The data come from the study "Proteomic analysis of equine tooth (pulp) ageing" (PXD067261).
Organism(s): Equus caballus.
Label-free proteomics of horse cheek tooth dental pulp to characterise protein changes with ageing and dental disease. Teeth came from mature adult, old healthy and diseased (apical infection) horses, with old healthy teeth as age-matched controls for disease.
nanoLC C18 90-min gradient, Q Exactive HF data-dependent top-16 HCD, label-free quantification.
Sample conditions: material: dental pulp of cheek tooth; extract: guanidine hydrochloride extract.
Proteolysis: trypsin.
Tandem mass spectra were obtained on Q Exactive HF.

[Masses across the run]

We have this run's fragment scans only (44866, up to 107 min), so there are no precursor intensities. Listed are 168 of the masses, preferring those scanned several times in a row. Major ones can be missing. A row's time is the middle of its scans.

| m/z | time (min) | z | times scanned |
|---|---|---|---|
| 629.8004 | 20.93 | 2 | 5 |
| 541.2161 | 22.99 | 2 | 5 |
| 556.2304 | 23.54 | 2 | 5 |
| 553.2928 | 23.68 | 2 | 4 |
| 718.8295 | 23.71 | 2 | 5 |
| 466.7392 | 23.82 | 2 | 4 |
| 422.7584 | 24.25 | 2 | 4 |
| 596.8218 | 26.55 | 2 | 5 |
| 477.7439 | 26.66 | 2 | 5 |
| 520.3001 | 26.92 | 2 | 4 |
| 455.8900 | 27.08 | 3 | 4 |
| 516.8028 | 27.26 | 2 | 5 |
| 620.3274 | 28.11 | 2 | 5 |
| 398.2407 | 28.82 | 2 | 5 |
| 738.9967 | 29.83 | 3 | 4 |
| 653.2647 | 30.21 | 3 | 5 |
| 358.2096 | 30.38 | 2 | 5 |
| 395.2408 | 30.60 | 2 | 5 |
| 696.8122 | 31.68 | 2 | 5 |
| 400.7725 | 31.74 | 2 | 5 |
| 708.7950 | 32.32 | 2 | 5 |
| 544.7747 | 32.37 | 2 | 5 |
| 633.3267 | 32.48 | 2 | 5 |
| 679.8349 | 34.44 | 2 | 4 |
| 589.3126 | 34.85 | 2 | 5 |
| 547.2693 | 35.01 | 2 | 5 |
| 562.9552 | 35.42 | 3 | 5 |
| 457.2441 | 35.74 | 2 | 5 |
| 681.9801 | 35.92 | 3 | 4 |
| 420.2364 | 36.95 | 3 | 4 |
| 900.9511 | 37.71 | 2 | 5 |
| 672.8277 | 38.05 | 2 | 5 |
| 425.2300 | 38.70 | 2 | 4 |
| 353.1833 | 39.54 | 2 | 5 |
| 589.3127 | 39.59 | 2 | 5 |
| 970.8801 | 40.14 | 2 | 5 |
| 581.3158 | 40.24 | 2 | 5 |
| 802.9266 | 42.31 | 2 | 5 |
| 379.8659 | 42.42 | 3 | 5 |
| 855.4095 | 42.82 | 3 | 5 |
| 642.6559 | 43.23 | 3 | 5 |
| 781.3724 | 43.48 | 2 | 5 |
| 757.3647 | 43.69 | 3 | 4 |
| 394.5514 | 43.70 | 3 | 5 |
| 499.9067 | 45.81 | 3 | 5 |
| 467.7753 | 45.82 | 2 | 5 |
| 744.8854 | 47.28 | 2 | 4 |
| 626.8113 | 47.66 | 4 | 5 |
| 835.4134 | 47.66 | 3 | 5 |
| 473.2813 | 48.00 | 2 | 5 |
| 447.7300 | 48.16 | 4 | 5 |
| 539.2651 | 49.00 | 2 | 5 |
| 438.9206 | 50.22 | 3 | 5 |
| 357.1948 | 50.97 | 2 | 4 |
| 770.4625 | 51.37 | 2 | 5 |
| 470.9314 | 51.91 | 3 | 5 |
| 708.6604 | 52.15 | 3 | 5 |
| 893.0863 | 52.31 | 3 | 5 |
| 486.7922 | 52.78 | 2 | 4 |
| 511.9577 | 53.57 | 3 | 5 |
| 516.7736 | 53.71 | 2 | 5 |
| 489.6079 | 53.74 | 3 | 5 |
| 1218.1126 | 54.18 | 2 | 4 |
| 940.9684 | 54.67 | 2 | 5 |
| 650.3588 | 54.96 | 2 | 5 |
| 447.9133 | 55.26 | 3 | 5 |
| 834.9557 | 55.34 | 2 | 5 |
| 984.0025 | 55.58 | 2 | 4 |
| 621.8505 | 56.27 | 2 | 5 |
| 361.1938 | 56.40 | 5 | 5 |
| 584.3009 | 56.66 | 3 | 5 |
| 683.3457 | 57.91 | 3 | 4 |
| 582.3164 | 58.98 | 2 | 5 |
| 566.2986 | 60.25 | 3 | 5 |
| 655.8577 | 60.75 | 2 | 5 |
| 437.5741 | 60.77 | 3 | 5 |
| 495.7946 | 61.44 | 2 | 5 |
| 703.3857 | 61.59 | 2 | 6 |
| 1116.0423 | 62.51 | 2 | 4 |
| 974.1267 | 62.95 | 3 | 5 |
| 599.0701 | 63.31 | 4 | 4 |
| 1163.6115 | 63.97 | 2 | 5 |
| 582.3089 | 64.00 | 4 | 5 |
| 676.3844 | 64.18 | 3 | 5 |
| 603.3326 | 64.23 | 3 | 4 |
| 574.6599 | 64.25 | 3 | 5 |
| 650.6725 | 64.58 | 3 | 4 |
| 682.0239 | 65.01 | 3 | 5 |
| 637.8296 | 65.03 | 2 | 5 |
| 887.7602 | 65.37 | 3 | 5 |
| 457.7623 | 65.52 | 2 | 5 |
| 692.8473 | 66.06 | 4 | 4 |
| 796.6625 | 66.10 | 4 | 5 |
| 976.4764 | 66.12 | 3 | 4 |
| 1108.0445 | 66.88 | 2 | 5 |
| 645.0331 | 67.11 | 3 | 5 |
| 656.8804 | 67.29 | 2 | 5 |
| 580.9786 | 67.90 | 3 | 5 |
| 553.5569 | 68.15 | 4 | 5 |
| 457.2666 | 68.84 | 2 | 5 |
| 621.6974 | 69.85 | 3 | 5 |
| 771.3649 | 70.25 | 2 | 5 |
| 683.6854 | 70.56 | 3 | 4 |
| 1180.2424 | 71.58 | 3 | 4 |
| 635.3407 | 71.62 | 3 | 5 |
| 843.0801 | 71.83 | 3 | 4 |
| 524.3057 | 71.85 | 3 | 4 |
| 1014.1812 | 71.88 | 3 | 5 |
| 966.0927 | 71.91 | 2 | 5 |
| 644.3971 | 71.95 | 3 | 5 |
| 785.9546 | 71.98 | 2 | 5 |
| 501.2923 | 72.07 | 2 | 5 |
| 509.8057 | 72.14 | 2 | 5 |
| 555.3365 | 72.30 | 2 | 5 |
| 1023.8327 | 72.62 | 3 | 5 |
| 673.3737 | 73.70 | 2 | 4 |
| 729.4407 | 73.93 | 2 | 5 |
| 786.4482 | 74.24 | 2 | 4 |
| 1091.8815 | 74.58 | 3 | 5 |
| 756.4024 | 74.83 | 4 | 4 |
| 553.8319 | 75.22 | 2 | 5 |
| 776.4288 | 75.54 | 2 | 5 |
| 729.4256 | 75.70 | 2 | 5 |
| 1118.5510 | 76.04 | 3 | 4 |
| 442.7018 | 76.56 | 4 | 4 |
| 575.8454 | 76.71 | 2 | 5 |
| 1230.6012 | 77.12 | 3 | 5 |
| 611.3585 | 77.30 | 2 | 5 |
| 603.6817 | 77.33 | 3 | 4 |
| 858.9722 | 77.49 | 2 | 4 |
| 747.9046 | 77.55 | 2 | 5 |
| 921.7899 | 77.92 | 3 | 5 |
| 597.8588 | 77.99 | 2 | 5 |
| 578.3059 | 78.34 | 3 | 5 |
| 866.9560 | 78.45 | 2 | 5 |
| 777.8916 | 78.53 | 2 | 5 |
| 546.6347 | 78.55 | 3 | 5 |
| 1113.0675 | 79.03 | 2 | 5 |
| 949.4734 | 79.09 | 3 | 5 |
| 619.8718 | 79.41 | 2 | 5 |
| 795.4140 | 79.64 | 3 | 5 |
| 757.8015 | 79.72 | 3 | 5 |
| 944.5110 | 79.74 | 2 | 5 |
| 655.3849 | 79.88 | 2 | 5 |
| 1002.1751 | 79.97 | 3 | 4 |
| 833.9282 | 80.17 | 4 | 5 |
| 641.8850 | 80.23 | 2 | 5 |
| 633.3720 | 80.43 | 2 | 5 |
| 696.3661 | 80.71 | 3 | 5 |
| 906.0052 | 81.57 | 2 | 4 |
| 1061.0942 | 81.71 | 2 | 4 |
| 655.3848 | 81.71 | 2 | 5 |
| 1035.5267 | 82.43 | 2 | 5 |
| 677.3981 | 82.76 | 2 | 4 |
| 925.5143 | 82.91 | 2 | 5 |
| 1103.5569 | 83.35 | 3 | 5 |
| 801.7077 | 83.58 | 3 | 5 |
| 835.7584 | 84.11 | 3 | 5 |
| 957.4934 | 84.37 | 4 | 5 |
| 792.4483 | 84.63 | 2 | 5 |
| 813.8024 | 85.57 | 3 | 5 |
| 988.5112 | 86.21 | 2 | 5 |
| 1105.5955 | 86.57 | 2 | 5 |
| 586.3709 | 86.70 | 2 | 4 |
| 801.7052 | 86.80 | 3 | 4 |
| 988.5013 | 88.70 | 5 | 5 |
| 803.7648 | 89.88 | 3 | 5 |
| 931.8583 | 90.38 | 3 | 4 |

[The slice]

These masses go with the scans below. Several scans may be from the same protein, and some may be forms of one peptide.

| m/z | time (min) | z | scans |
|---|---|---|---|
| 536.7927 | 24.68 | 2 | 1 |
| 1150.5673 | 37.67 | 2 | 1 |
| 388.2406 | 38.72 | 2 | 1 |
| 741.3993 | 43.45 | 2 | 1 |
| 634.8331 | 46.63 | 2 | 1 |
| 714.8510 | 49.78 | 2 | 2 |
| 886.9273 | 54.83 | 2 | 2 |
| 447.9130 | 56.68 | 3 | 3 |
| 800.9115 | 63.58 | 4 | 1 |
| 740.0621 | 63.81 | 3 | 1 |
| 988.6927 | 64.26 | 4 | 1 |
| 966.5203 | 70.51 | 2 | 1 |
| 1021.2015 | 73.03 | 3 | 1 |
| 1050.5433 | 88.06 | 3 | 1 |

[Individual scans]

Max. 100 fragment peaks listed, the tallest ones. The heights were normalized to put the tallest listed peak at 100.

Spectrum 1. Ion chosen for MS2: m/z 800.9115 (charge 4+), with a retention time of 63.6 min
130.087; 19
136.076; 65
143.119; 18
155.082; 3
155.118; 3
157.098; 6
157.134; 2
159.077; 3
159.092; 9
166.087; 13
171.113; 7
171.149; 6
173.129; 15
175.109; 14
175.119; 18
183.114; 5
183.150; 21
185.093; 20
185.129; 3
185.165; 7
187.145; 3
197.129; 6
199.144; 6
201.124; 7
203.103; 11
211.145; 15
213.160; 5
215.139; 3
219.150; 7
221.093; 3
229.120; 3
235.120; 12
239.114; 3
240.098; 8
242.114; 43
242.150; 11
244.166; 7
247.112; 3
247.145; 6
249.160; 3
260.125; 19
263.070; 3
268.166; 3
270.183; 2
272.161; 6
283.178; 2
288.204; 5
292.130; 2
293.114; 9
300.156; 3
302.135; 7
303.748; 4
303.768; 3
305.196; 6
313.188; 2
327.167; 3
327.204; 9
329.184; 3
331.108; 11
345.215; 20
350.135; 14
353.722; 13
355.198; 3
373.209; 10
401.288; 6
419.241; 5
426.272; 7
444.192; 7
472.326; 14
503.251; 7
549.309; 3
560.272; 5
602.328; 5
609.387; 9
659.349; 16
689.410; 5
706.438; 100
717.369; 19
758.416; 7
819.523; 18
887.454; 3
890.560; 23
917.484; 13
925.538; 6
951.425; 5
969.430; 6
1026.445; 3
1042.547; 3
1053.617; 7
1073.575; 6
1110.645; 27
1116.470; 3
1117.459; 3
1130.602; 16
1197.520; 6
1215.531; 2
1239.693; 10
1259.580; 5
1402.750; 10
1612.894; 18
Peak identities: none
Likeliest peptide: none found
Some peaks fit a peptide that may have been co-isolated: TTGIVM(ox)DSGDGVTHTVPIYEGYALPHAILR (4+), giving y1 175.119; b2 203.103; b3 260.125; y2 288.204; b4 373.209; y3 401.288; y4 472.326; y5 609.387; y6 706.438; y7 819.523; y8 890.560; y9 1053.617; y10 1110.645; y12 1402.750; y14 1612.894

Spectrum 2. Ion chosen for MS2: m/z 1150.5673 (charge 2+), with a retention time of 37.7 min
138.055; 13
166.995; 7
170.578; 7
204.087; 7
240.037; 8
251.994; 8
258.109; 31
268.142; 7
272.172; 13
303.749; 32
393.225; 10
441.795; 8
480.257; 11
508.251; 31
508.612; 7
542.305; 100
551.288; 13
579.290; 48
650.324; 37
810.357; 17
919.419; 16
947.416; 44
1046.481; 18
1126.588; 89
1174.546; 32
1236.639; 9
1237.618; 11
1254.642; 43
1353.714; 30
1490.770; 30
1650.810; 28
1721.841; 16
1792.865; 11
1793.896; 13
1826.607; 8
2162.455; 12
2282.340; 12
Peak identities: b3 258.109; y2 272.172; internal AALH 393.225; a5 480.257; b5 508.251; y5 542.305; b6 579.290; b7 650.324; b8 810.357; a9 919.419; b9 947.416; b10 1046.481; y11 1126.588; b11 1174.546; y12-18 1236.639; y12-17 1237.618; y12 1254.642; y13 1353.714; y14 1490.770; y15 1650.810; y16 1721.841; y17 1792.865
Likeliest peptide: DAALHAAC(cam)HVQPSATLDAAQPR, probable
Protein: Superoxide dismutase [Cu-Zn] (SOD3, A0A9L0SUY6)

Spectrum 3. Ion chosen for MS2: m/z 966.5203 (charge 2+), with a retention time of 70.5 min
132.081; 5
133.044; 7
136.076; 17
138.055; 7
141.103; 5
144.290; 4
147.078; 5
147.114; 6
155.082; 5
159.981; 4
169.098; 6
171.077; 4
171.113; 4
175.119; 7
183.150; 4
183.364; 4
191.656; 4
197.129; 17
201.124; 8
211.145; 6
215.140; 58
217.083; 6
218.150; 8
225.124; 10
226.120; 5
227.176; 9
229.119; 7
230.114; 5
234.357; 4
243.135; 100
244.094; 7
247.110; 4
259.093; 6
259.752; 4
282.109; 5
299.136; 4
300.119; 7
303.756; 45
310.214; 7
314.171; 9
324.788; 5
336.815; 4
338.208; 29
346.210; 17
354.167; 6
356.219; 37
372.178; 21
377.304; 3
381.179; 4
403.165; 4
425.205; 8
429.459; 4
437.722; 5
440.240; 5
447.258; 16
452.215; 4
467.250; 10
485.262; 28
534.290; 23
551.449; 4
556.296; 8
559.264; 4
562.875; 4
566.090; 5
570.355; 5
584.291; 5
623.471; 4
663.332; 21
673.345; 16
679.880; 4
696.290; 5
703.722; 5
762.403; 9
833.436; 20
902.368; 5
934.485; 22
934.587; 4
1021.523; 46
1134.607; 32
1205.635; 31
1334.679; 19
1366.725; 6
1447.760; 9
Peak identities: y1 147.114; internal AV 171.113; y2-17 201.124; a2 215.140; internal ES 217.083; y2 218.150; b2-18 225.124; internal LL 227.176; internal VE 229.119; internal TGA 230.114; b2 243.135; internal LEA 314.171; b3-18 338.208; y4 346.210; internal ELE-18 354.167; b3 356.219; internal ELE 372.178; y5 447.258; b4-18 467.250; b4 485.262; y6 534.290; y7 663.332; y8 762.403; y9 833.436; y10 934.485; y11 1021.523; y12 1134.607; y13 1205.635; y14 1334.679; y15 1447.760
Likeliest peptide: ELLELEALSTAVESTGAAK, secure
Protein: Major vault protein (MVP, F6Q698)

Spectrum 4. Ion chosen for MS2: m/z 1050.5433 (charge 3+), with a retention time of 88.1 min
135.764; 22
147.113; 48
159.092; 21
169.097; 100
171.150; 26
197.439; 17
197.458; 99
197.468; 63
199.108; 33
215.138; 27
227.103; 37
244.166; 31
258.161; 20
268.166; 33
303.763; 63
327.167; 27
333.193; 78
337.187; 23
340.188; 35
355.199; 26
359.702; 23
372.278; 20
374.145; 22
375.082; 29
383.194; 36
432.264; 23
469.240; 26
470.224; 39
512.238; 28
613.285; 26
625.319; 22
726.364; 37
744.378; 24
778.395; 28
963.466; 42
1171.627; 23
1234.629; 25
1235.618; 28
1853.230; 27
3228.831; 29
Peak identities: y1 147.113; immonium W 159.092; internal PAV 268.166; y2 333.193; internal PEL 340.188; internal PAVS 355.199; b4-18 383.194; y3 432.264; internal PAVSD 470.224; b5-18 512.238; b6-18 625.319; b7-18 726.364; b7 744.378; y6 778.395; y11 1234.629
Likeliest peptide: EGTLELTPELTPAVSDLFATVNASC(cam)VVWK via the M+2 peak, probable
Protein: Protein 4.2 (EPB42, F6ZDW1)

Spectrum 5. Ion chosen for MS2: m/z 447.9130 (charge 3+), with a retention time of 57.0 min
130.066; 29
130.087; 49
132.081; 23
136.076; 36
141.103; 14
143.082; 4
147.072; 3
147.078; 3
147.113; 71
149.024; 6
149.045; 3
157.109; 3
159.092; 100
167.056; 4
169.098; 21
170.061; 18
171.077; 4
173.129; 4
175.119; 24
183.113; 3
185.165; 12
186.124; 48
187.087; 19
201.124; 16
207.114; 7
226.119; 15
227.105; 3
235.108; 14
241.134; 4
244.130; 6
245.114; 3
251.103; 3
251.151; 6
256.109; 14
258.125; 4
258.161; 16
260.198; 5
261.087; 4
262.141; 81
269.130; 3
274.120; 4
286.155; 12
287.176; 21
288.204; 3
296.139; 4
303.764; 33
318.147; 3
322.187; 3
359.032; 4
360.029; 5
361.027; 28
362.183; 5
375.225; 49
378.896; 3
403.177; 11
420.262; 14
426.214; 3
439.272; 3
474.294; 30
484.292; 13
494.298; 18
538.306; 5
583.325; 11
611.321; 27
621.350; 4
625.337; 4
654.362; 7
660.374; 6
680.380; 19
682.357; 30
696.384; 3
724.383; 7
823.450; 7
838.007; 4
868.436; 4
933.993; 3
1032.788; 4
Peak identities: none
Likeliest peptide: no reliable match

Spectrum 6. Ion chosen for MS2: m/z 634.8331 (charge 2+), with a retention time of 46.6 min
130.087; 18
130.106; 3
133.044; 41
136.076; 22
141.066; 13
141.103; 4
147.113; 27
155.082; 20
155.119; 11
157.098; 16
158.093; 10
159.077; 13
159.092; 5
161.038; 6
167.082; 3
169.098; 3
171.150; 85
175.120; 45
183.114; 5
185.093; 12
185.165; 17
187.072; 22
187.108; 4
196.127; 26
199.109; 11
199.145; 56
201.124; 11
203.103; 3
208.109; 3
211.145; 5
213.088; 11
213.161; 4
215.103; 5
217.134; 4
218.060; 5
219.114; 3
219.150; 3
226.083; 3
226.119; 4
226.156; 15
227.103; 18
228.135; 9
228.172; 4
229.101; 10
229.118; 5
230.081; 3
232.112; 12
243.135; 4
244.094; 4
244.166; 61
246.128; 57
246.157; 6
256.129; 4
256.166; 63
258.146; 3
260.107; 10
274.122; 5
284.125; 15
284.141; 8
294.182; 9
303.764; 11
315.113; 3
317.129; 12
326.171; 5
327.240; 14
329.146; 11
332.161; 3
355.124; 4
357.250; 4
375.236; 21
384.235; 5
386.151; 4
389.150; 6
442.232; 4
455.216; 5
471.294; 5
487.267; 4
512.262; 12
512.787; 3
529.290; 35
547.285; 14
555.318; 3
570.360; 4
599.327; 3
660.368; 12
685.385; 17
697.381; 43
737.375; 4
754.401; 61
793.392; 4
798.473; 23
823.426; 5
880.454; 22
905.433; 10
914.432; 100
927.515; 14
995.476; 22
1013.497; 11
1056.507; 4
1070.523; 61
Peak identities: immonium C(cam) 133.044; internal PA-28 141.103; internal GP 155.082; internal VG 157.098; y1-17 158.093; immonium W 159.092; internal PA 169.098; a2 171.150; y1 175.120; b2 199.145; internal C(cam)G 218.060; internal GPA 226.119; a3 228.172; internal VC(cam)-28 232.112; y2 246.157; b3 256.166; internal VC(cam) 260.107; internal PW 284.141; internal C(cam)GP 315.113; internal GVC(cam) 317.129; internal C(cam)GPA 386.151; y4-17 512.262; y4 529.290; y6 697.381; y7-17 737.375; y7 754.401; y8 914.432; y9 1013.497; y10 1070.523
Likeliest peptide: VVGVC(cam)GPAPWAR, secure
Protein: Superoxide dismutase [Cu-Zn] (SOD3, A0A9L0SUY6)

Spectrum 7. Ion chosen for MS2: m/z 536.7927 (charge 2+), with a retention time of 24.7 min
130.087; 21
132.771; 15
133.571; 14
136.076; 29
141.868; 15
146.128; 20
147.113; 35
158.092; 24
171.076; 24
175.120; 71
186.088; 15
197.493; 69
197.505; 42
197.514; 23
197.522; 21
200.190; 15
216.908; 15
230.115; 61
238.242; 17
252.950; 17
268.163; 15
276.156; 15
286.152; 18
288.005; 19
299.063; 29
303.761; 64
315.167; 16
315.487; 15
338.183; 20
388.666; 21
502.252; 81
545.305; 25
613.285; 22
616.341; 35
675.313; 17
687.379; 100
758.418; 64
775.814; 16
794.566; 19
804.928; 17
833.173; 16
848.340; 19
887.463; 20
Peak identities: y1-17 158.092; y1 175.120; y2-17 286.152; b3 315.167; y4 545.305; y5 616.341; y6 687.379; y7 758.418
Likeliest peptide: VSQAAAELQR, secure
Protein: Guanine nucleotide-binding protein subunit gamma (GNG10, F6S769)

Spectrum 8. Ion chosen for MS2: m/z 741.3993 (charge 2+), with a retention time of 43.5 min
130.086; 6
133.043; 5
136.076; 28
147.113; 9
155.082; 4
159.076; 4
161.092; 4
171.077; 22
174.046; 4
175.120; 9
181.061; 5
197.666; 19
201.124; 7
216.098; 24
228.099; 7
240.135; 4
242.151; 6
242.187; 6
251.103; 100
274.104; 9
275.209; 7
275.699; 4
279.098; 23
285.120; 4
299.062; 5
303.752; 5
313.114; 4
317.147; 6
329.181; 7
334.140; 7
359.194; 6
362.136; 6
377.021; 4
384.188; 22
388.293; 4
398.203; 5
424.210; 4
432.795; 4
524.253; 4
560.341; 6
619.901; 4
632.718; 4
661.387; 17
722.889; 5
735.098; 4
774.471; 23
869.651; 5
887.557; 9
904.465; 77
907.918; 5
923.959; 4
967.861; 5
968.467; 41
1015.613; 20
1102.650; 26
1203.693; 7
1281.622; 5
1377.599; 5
Peak identities: y1-17 130.086; immonium Y 136.076; y1 147.113; internal TG 159.076; internal SGA 216.098; internal GAL 242.151; internal LK 242.187; a2 251.103; internal TGD 274.104; y2 275.209; b2 279.098; internal TSGA 317.147; internal SGAL 329.181; b3-18 362.136; y3 388.293; y5 560.341; y6 661.387; y7 774.471; y8 887.557; y10 1015.613; y11 1102.650; y12 1203.693
Likeliest peptide: DYTSGALLTGDLKK, secure
Protein: Tryptophan--tRNA ligase, cytoplasmic (WARS1, A0A9L0R368)

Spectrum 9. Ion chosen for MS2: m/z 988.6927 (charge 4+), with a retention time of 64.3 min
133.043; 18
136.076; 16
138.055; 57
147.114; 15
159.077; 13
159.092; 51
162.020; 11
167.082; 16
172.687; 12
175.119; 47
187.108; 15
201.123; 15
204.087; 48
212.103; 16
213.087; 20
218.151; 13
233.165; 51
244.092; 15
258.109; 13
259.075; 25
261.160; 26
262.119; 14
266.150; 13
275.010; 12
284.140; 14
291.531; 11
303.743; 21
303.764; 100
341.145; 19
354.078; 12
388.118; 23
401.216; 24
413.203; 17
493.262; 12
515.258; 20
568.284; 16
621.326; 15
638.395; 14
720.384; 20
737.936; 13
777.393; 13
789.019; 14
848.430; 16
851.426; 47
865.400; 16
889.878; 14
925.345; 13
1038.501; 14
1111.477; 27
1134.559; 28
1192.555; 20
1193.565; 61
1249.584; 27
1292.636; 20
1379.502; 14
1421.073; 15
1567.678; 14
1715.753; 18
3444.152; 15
Peak identities: immonium C(cam) 133.043; y1 147.114; a2 159.077; immonium W 159.092; y2-17 201.123; y2 218.151; internal EAG 258.109; internal PAP 266.150; internal PEN 341.145; y5 493.262; y6 621.326; y7 720.384; y8 851.426; b9-17 925.345; y10 1134.559; y11 1249.584
Likeliest peptide: ADC(cam)SPENPAPGDERGLDATEAGEDFVDPWMVQTSSAK via the M+2 peak, uncertain
Protein: Tryptophan--tRNA ligase, cytoplasmic (WARS1, A0A9L0R368), if the peptide is right

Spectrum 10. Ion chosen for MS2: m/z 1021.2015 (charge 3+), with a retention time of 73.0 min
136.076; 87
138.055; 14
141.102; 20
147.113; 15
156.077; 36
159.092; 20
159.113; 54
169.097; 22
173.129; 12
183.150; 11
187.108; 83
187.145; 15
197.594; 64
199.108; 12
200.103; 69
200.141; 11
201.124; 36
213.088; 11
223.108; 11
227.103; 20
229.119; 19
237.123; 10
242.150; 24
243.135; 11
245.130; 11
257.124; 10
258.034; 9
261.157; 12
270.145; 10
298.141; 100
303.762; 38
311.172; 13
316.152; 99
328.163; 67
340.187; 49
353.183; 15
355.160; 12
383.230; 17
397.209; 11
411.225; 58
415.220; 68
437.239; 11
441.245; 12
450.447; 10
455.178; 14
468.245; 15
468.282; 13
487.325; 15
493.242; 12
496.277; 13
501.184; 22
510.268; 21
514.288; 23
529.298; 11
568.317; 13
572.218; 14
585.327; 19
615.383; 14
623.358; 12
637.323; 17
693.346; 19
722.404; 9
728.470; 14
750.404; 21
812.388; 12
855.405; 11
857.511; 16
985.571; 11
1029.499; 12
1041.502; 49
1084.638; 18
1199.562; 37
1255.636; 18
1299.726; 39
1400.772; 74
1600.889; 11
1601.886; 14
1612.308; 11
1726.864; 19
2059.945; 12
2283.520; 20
Peak identities: a2 159.113; b2-18 169.097; b2 187.108; b3-18 298.141; b3 316.152; internal PEL 340.187; b4-18 397.209; internal APEL 411.225; b4 415.220; internal PELP 437.239; b5-18 496.277; b5 514.288; b6 585.327; internal PELPAE 637.323; y6 693.346; y7-18 812.388; y9 1041.502; y11 1255.636; y16 1726.864
Likeliest peptide: SVEVVAPELPAEIPSSTVTLPNHPFESTI via the M+1 peak, probable
Protein: Protein 4.2 (EPB42, F6ZDW1)

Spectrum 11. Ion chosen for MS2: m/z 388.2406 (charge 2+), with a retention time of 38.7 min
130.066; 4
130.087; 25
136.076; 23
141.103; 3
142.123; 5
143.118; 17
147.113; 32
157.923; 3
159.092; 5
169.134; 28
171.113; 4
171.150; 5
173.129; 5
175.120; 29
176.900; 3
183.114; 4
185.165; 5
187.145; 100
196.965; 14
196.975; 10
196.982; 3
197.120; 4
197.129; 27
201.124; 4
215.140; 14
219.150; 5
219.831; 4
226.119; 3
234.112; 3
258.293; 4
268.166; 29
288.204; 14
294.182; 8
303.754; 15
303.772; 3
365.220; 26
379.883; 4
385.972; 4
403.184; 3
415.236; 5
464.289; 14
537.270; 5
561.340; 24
Peak identities: y1-17 130.087; internal VA-28 143.118; y1 147.113; internal VA 171.113; a2 187.145; b2-18 197.129; b2 215.140; internal PVA 268.166; y2 294.182; y3 365.220; internal PVAF 415.236; y4 464.289; y5 561.340
Likeliest peptide: TLPVAFK, secure
Protein: Runt-related transcription factor (RUNX3, A0A9L0R8M4)

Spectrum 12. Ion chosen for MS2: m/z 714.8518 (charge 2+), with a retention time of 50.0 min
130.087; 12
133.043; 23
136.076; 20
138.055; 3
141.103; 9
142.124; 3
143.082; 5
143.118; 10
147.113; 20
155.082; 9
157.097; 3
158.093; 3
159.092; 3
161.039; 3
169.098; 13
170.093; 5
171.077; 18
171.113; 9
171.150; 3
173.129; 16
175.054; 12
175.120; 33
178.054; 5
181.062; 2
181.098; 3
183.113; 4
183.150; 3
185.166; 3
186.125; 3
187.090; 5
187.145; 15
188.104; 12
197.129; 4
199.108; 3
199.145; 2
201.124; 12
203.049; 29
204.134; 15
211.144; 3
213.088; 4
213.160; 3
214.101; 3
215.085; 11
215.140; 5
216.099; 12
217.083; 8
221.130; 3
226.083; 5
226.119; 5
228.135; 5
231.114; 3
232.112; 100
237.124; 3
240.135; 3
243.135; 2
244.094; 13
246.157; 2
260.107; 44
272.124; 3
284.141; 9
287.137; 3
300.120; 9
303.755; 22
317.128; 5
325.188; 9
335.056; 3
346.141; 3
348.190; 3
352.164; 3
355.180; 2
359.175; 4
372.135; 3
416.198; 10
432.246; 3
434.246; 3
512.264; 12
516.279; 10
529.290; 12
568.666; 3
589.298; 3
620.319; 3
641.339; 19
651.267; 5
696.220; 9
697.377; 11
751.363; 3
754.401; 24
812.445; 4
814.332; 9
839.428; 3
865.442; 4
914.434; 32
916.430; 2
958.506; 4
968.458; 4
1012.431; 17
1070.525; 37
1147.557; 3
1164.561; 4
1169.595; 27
Compared with scan 6, this peptide measures about 160.04 Da heavier. Recurring here: that scan's y1, y2, y4, y6, y7, y8 and y10. Moved by the same mass: that scan's b2 to 359.175 (b3 here), b3 to 416.198 (b4 here).
Peak identities: a1 133.043; y1-17 158.093; immonium W 159.092; y1 175.120; internal GPA 226.119; a2 232.112; y2 246.157; b2 260.107; internal GVC(cam) 317.128; internal APW 355.180; b3 359.175; b4 416.198; y4-17 512.264; y4 529.290; y6 697.377; y7 754.401; y8 914.434; y10 1070.525; y11 1169.595
Likeliest peptide: C(cam)VVGVC(cam)GPAPWAR, secure
Protein: Superoxide dismutase [Cu-Zn] (SOD3, A0A9L0SUY6)

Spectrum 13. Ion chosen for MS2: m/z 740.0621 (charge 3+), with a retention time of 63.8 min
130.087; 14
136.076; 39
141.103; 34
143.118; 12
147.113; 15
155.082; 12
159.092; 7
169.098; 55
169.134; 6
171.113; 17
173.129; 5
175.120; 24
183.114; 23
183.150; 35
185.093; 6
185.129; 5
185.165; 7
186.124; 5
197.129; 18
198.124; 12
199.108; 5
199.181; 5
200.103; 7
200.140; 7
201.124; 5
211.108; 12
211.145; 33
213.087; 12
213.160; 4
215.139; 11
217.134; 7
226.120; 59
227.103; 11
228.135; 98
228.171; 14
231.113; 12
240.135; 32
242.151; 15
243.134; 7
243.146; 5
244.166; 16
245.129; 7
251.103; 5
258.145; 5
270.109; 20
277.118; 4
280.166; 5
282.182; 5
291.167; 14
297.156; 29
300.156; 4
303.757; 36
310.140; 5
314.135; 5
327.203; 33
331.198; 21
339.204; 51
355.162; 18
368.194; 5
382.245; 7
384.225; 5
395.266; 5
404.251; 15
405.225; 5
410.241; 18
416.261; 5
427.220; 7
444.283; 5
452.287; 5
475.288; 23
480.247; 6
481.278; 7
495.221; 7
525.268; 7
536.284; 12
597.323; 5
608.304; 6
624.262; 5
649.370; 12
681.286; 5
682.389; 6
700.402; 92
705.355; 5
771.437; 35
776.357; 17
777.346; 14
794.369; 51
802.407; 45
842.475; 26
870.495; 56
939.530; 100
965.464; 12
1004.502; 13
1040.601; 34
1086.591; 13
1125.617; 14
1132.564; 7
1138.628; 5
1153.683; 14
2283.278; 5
Peak identities: y1-17 130.087; y1 147.113; b2 155.082; internal PAA 240.135; internal ALG 242.151; internal LGS 258.145; b3 270.109; y3 291.167; internal APQ 297.156; internal EGL 300.156; internal PDP 310.140; internal PLQ 339.204; internal PQE 355.162; internal AAPQ 368.194; y4 404.251; internal PQAL 410.241; internal LPLQ 452.287; y5 475.288; b5 495.221; internal PQEGL 525.268; internal PAAPQA 536.284; b6 624.262; b7 681.286; y7-18 682.389; y7 700.402; y8 771.437; b8-18 776.357; b8-17 777.346; b8 794.369; y9 842.475; y10 939.530; b10 1004.502; y11 1086.591; b11 1132.564
Likeliest peptide: GPDPQEGLPLQFPAAPQALGSK, probable
Protein: Major vault protein (MVP, F6Q698)

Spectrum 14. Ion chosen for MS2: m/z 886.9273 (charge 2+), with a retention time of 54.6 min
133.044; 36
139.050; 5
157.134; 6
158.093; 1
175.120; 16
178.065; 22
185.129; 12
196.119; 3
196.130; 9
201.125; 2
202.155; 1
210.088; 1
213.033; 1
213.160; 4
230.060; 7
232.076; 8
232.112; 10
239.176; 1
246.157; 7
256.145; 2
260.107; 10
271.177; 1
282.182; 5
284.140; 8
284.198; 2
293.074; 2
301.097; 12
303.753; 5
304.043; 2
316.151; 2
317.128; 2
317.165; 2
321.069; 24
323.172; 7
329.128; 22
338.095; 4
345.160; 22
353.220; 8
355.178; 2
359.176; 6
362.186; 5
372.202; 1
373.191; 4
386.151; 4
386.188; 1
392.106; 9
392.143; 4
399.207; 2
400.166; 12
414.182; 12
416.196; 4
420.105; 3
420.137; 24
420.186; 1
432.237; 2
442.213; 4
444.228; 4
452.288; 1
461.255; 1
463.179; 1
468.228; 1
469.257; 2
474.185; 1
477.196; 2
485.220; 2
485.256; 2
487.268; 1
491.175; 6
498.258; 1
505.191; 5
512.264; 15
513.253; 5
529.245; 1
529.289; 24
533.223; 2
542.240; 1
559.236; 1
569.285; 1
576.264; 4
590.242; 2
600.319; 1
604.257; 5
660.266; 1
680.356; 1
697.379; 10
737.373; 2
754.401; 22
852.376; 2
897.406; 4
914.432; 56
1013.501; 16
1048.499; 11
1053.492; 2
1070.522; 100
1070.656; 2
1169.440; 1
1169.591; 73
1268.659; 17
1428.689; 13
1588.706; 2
Relative to scan 12, the neutral mass is about 344.15 Da heavier. Shared peaks include that scan's y1, y2, y4, y6, y7, y8, y10 and y11. Shifted by that mass: scan 12's b2 to 604.257 (b5 here).
Peak identities: immonium C(cam) 133.044; a2 157.134; y1-17 158.093; y1 175.120; b2 185.129; internal AC(cam) 232.076; internal C(cam)V-28 232.112; y2 246.157; internal PW-28 256.145; internal C(cam)V 260.107; internal PW 284.140; internal C(cam)C(cam)-28 293.074; internal GVC(cam) 317.128; a3 317.165; internal C(cam)C(cam) 321.069; internal GPAP 323.172; b3 345.160; internal APW 355.178; internal C(cam)VV 359.176; internal C(cam)GPA 386.151; internal AC(cam)C(cam) 392.106; internal VC(cam)GP 414.182; internal C(cam)VVG 416.196; internal C(cam)C(cam)V 420.137; y3 432.237; a4 477.196; internal AC(cam)C(cam)V 491.175; b4 505.191; y4-17 512.264; y4 529.289; a5 576.264; b5 604.257; y6-17 680.356; y6 697.379; y7-17 737.373; y7 754.401; y8-17 897.406; y8 914.432; y9 1013.501; y10-17 1053.492; y10 1070.522; y11 1169.591; y12 1268.659; y13 1428.689
Likeliest peptide: LAC(cam)C(cam)VVGVC(cam)GPAPWAR, secure
Protein: Superoxide dismutase [Cu-Zn] (SOD3, A0A9L0SUY6)

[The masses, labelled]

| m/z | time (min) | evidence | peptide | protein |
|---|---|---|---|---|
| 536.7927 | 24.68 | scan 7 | VSQAAAELQR | GNG10 |
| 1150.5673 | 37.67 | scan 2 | DAALHAAC(cam)HVQPSATLDAAQPR | SOD3 |
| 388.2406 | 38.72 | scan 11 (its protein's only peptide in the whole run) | TLPVAFK | RUNX3 (rests on one peptide) |
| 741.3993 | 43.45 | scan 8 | DYTSGALLTGDLKK | WARS1 |
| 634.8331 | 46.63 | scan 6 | VVGVC(cam)GPAPWAR | SOD3 |
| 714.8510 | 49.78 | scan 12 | C(cam)VVGVC(cam)GPAPWAR | SOD3 |
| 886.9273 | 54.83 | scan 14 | LAC(cam)C(cam)VVGVC(cam)GPAPWAR | SOD3 |
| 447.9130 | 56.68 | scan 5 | unlabelled | - |
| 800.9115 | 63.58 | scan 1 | unlabelled | - |
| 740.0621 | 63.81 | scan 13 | GPDPQEGLPLQFPAAPQALGSK | MVP |
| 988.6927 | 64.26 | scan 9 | ADC(cam)SPENPAPGDERGLDATEAGEDFVDPWMVQTSSAK via the M+2 peak (uncertain) | WARS1, if the peptide is right |
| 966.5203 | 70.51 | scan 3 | ELLELEALSTAVESTGAAK | MVP |
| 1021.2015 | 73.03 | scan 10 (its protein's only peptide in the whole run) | SVEVVAPELPAEIPSSTVTLPNHPFESTI via the M+1 peak | EPB42 (rests on one peptide) |
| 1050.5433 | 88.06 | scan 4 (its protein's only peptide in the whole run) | EGTLELTPELTPAVSDLFATVNASC(cam)VVWK via the M+2 peak | EPB42 (rests on one peptide) |

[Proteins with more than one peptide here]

- Scans 2, 6, 12 and 14: 4 peptides of Superoxide dismutase [Cu-Zn] (SOD3, A0A9L0SUY6). These scans cover residues 112-133 and 261-276 of its 296 residues.
- Scans 3 and 13: 2 peptides of Major vault protein (MVP, F6Q698). These scans cover residues 727-745 and 887-908 of its 912 residues.
- Scans 4 and 10: 2 peptides of Protein 4.2 (EPB42, F6ZDW1). These scans cover residues 381-409 and 693-721 of its 721 residues.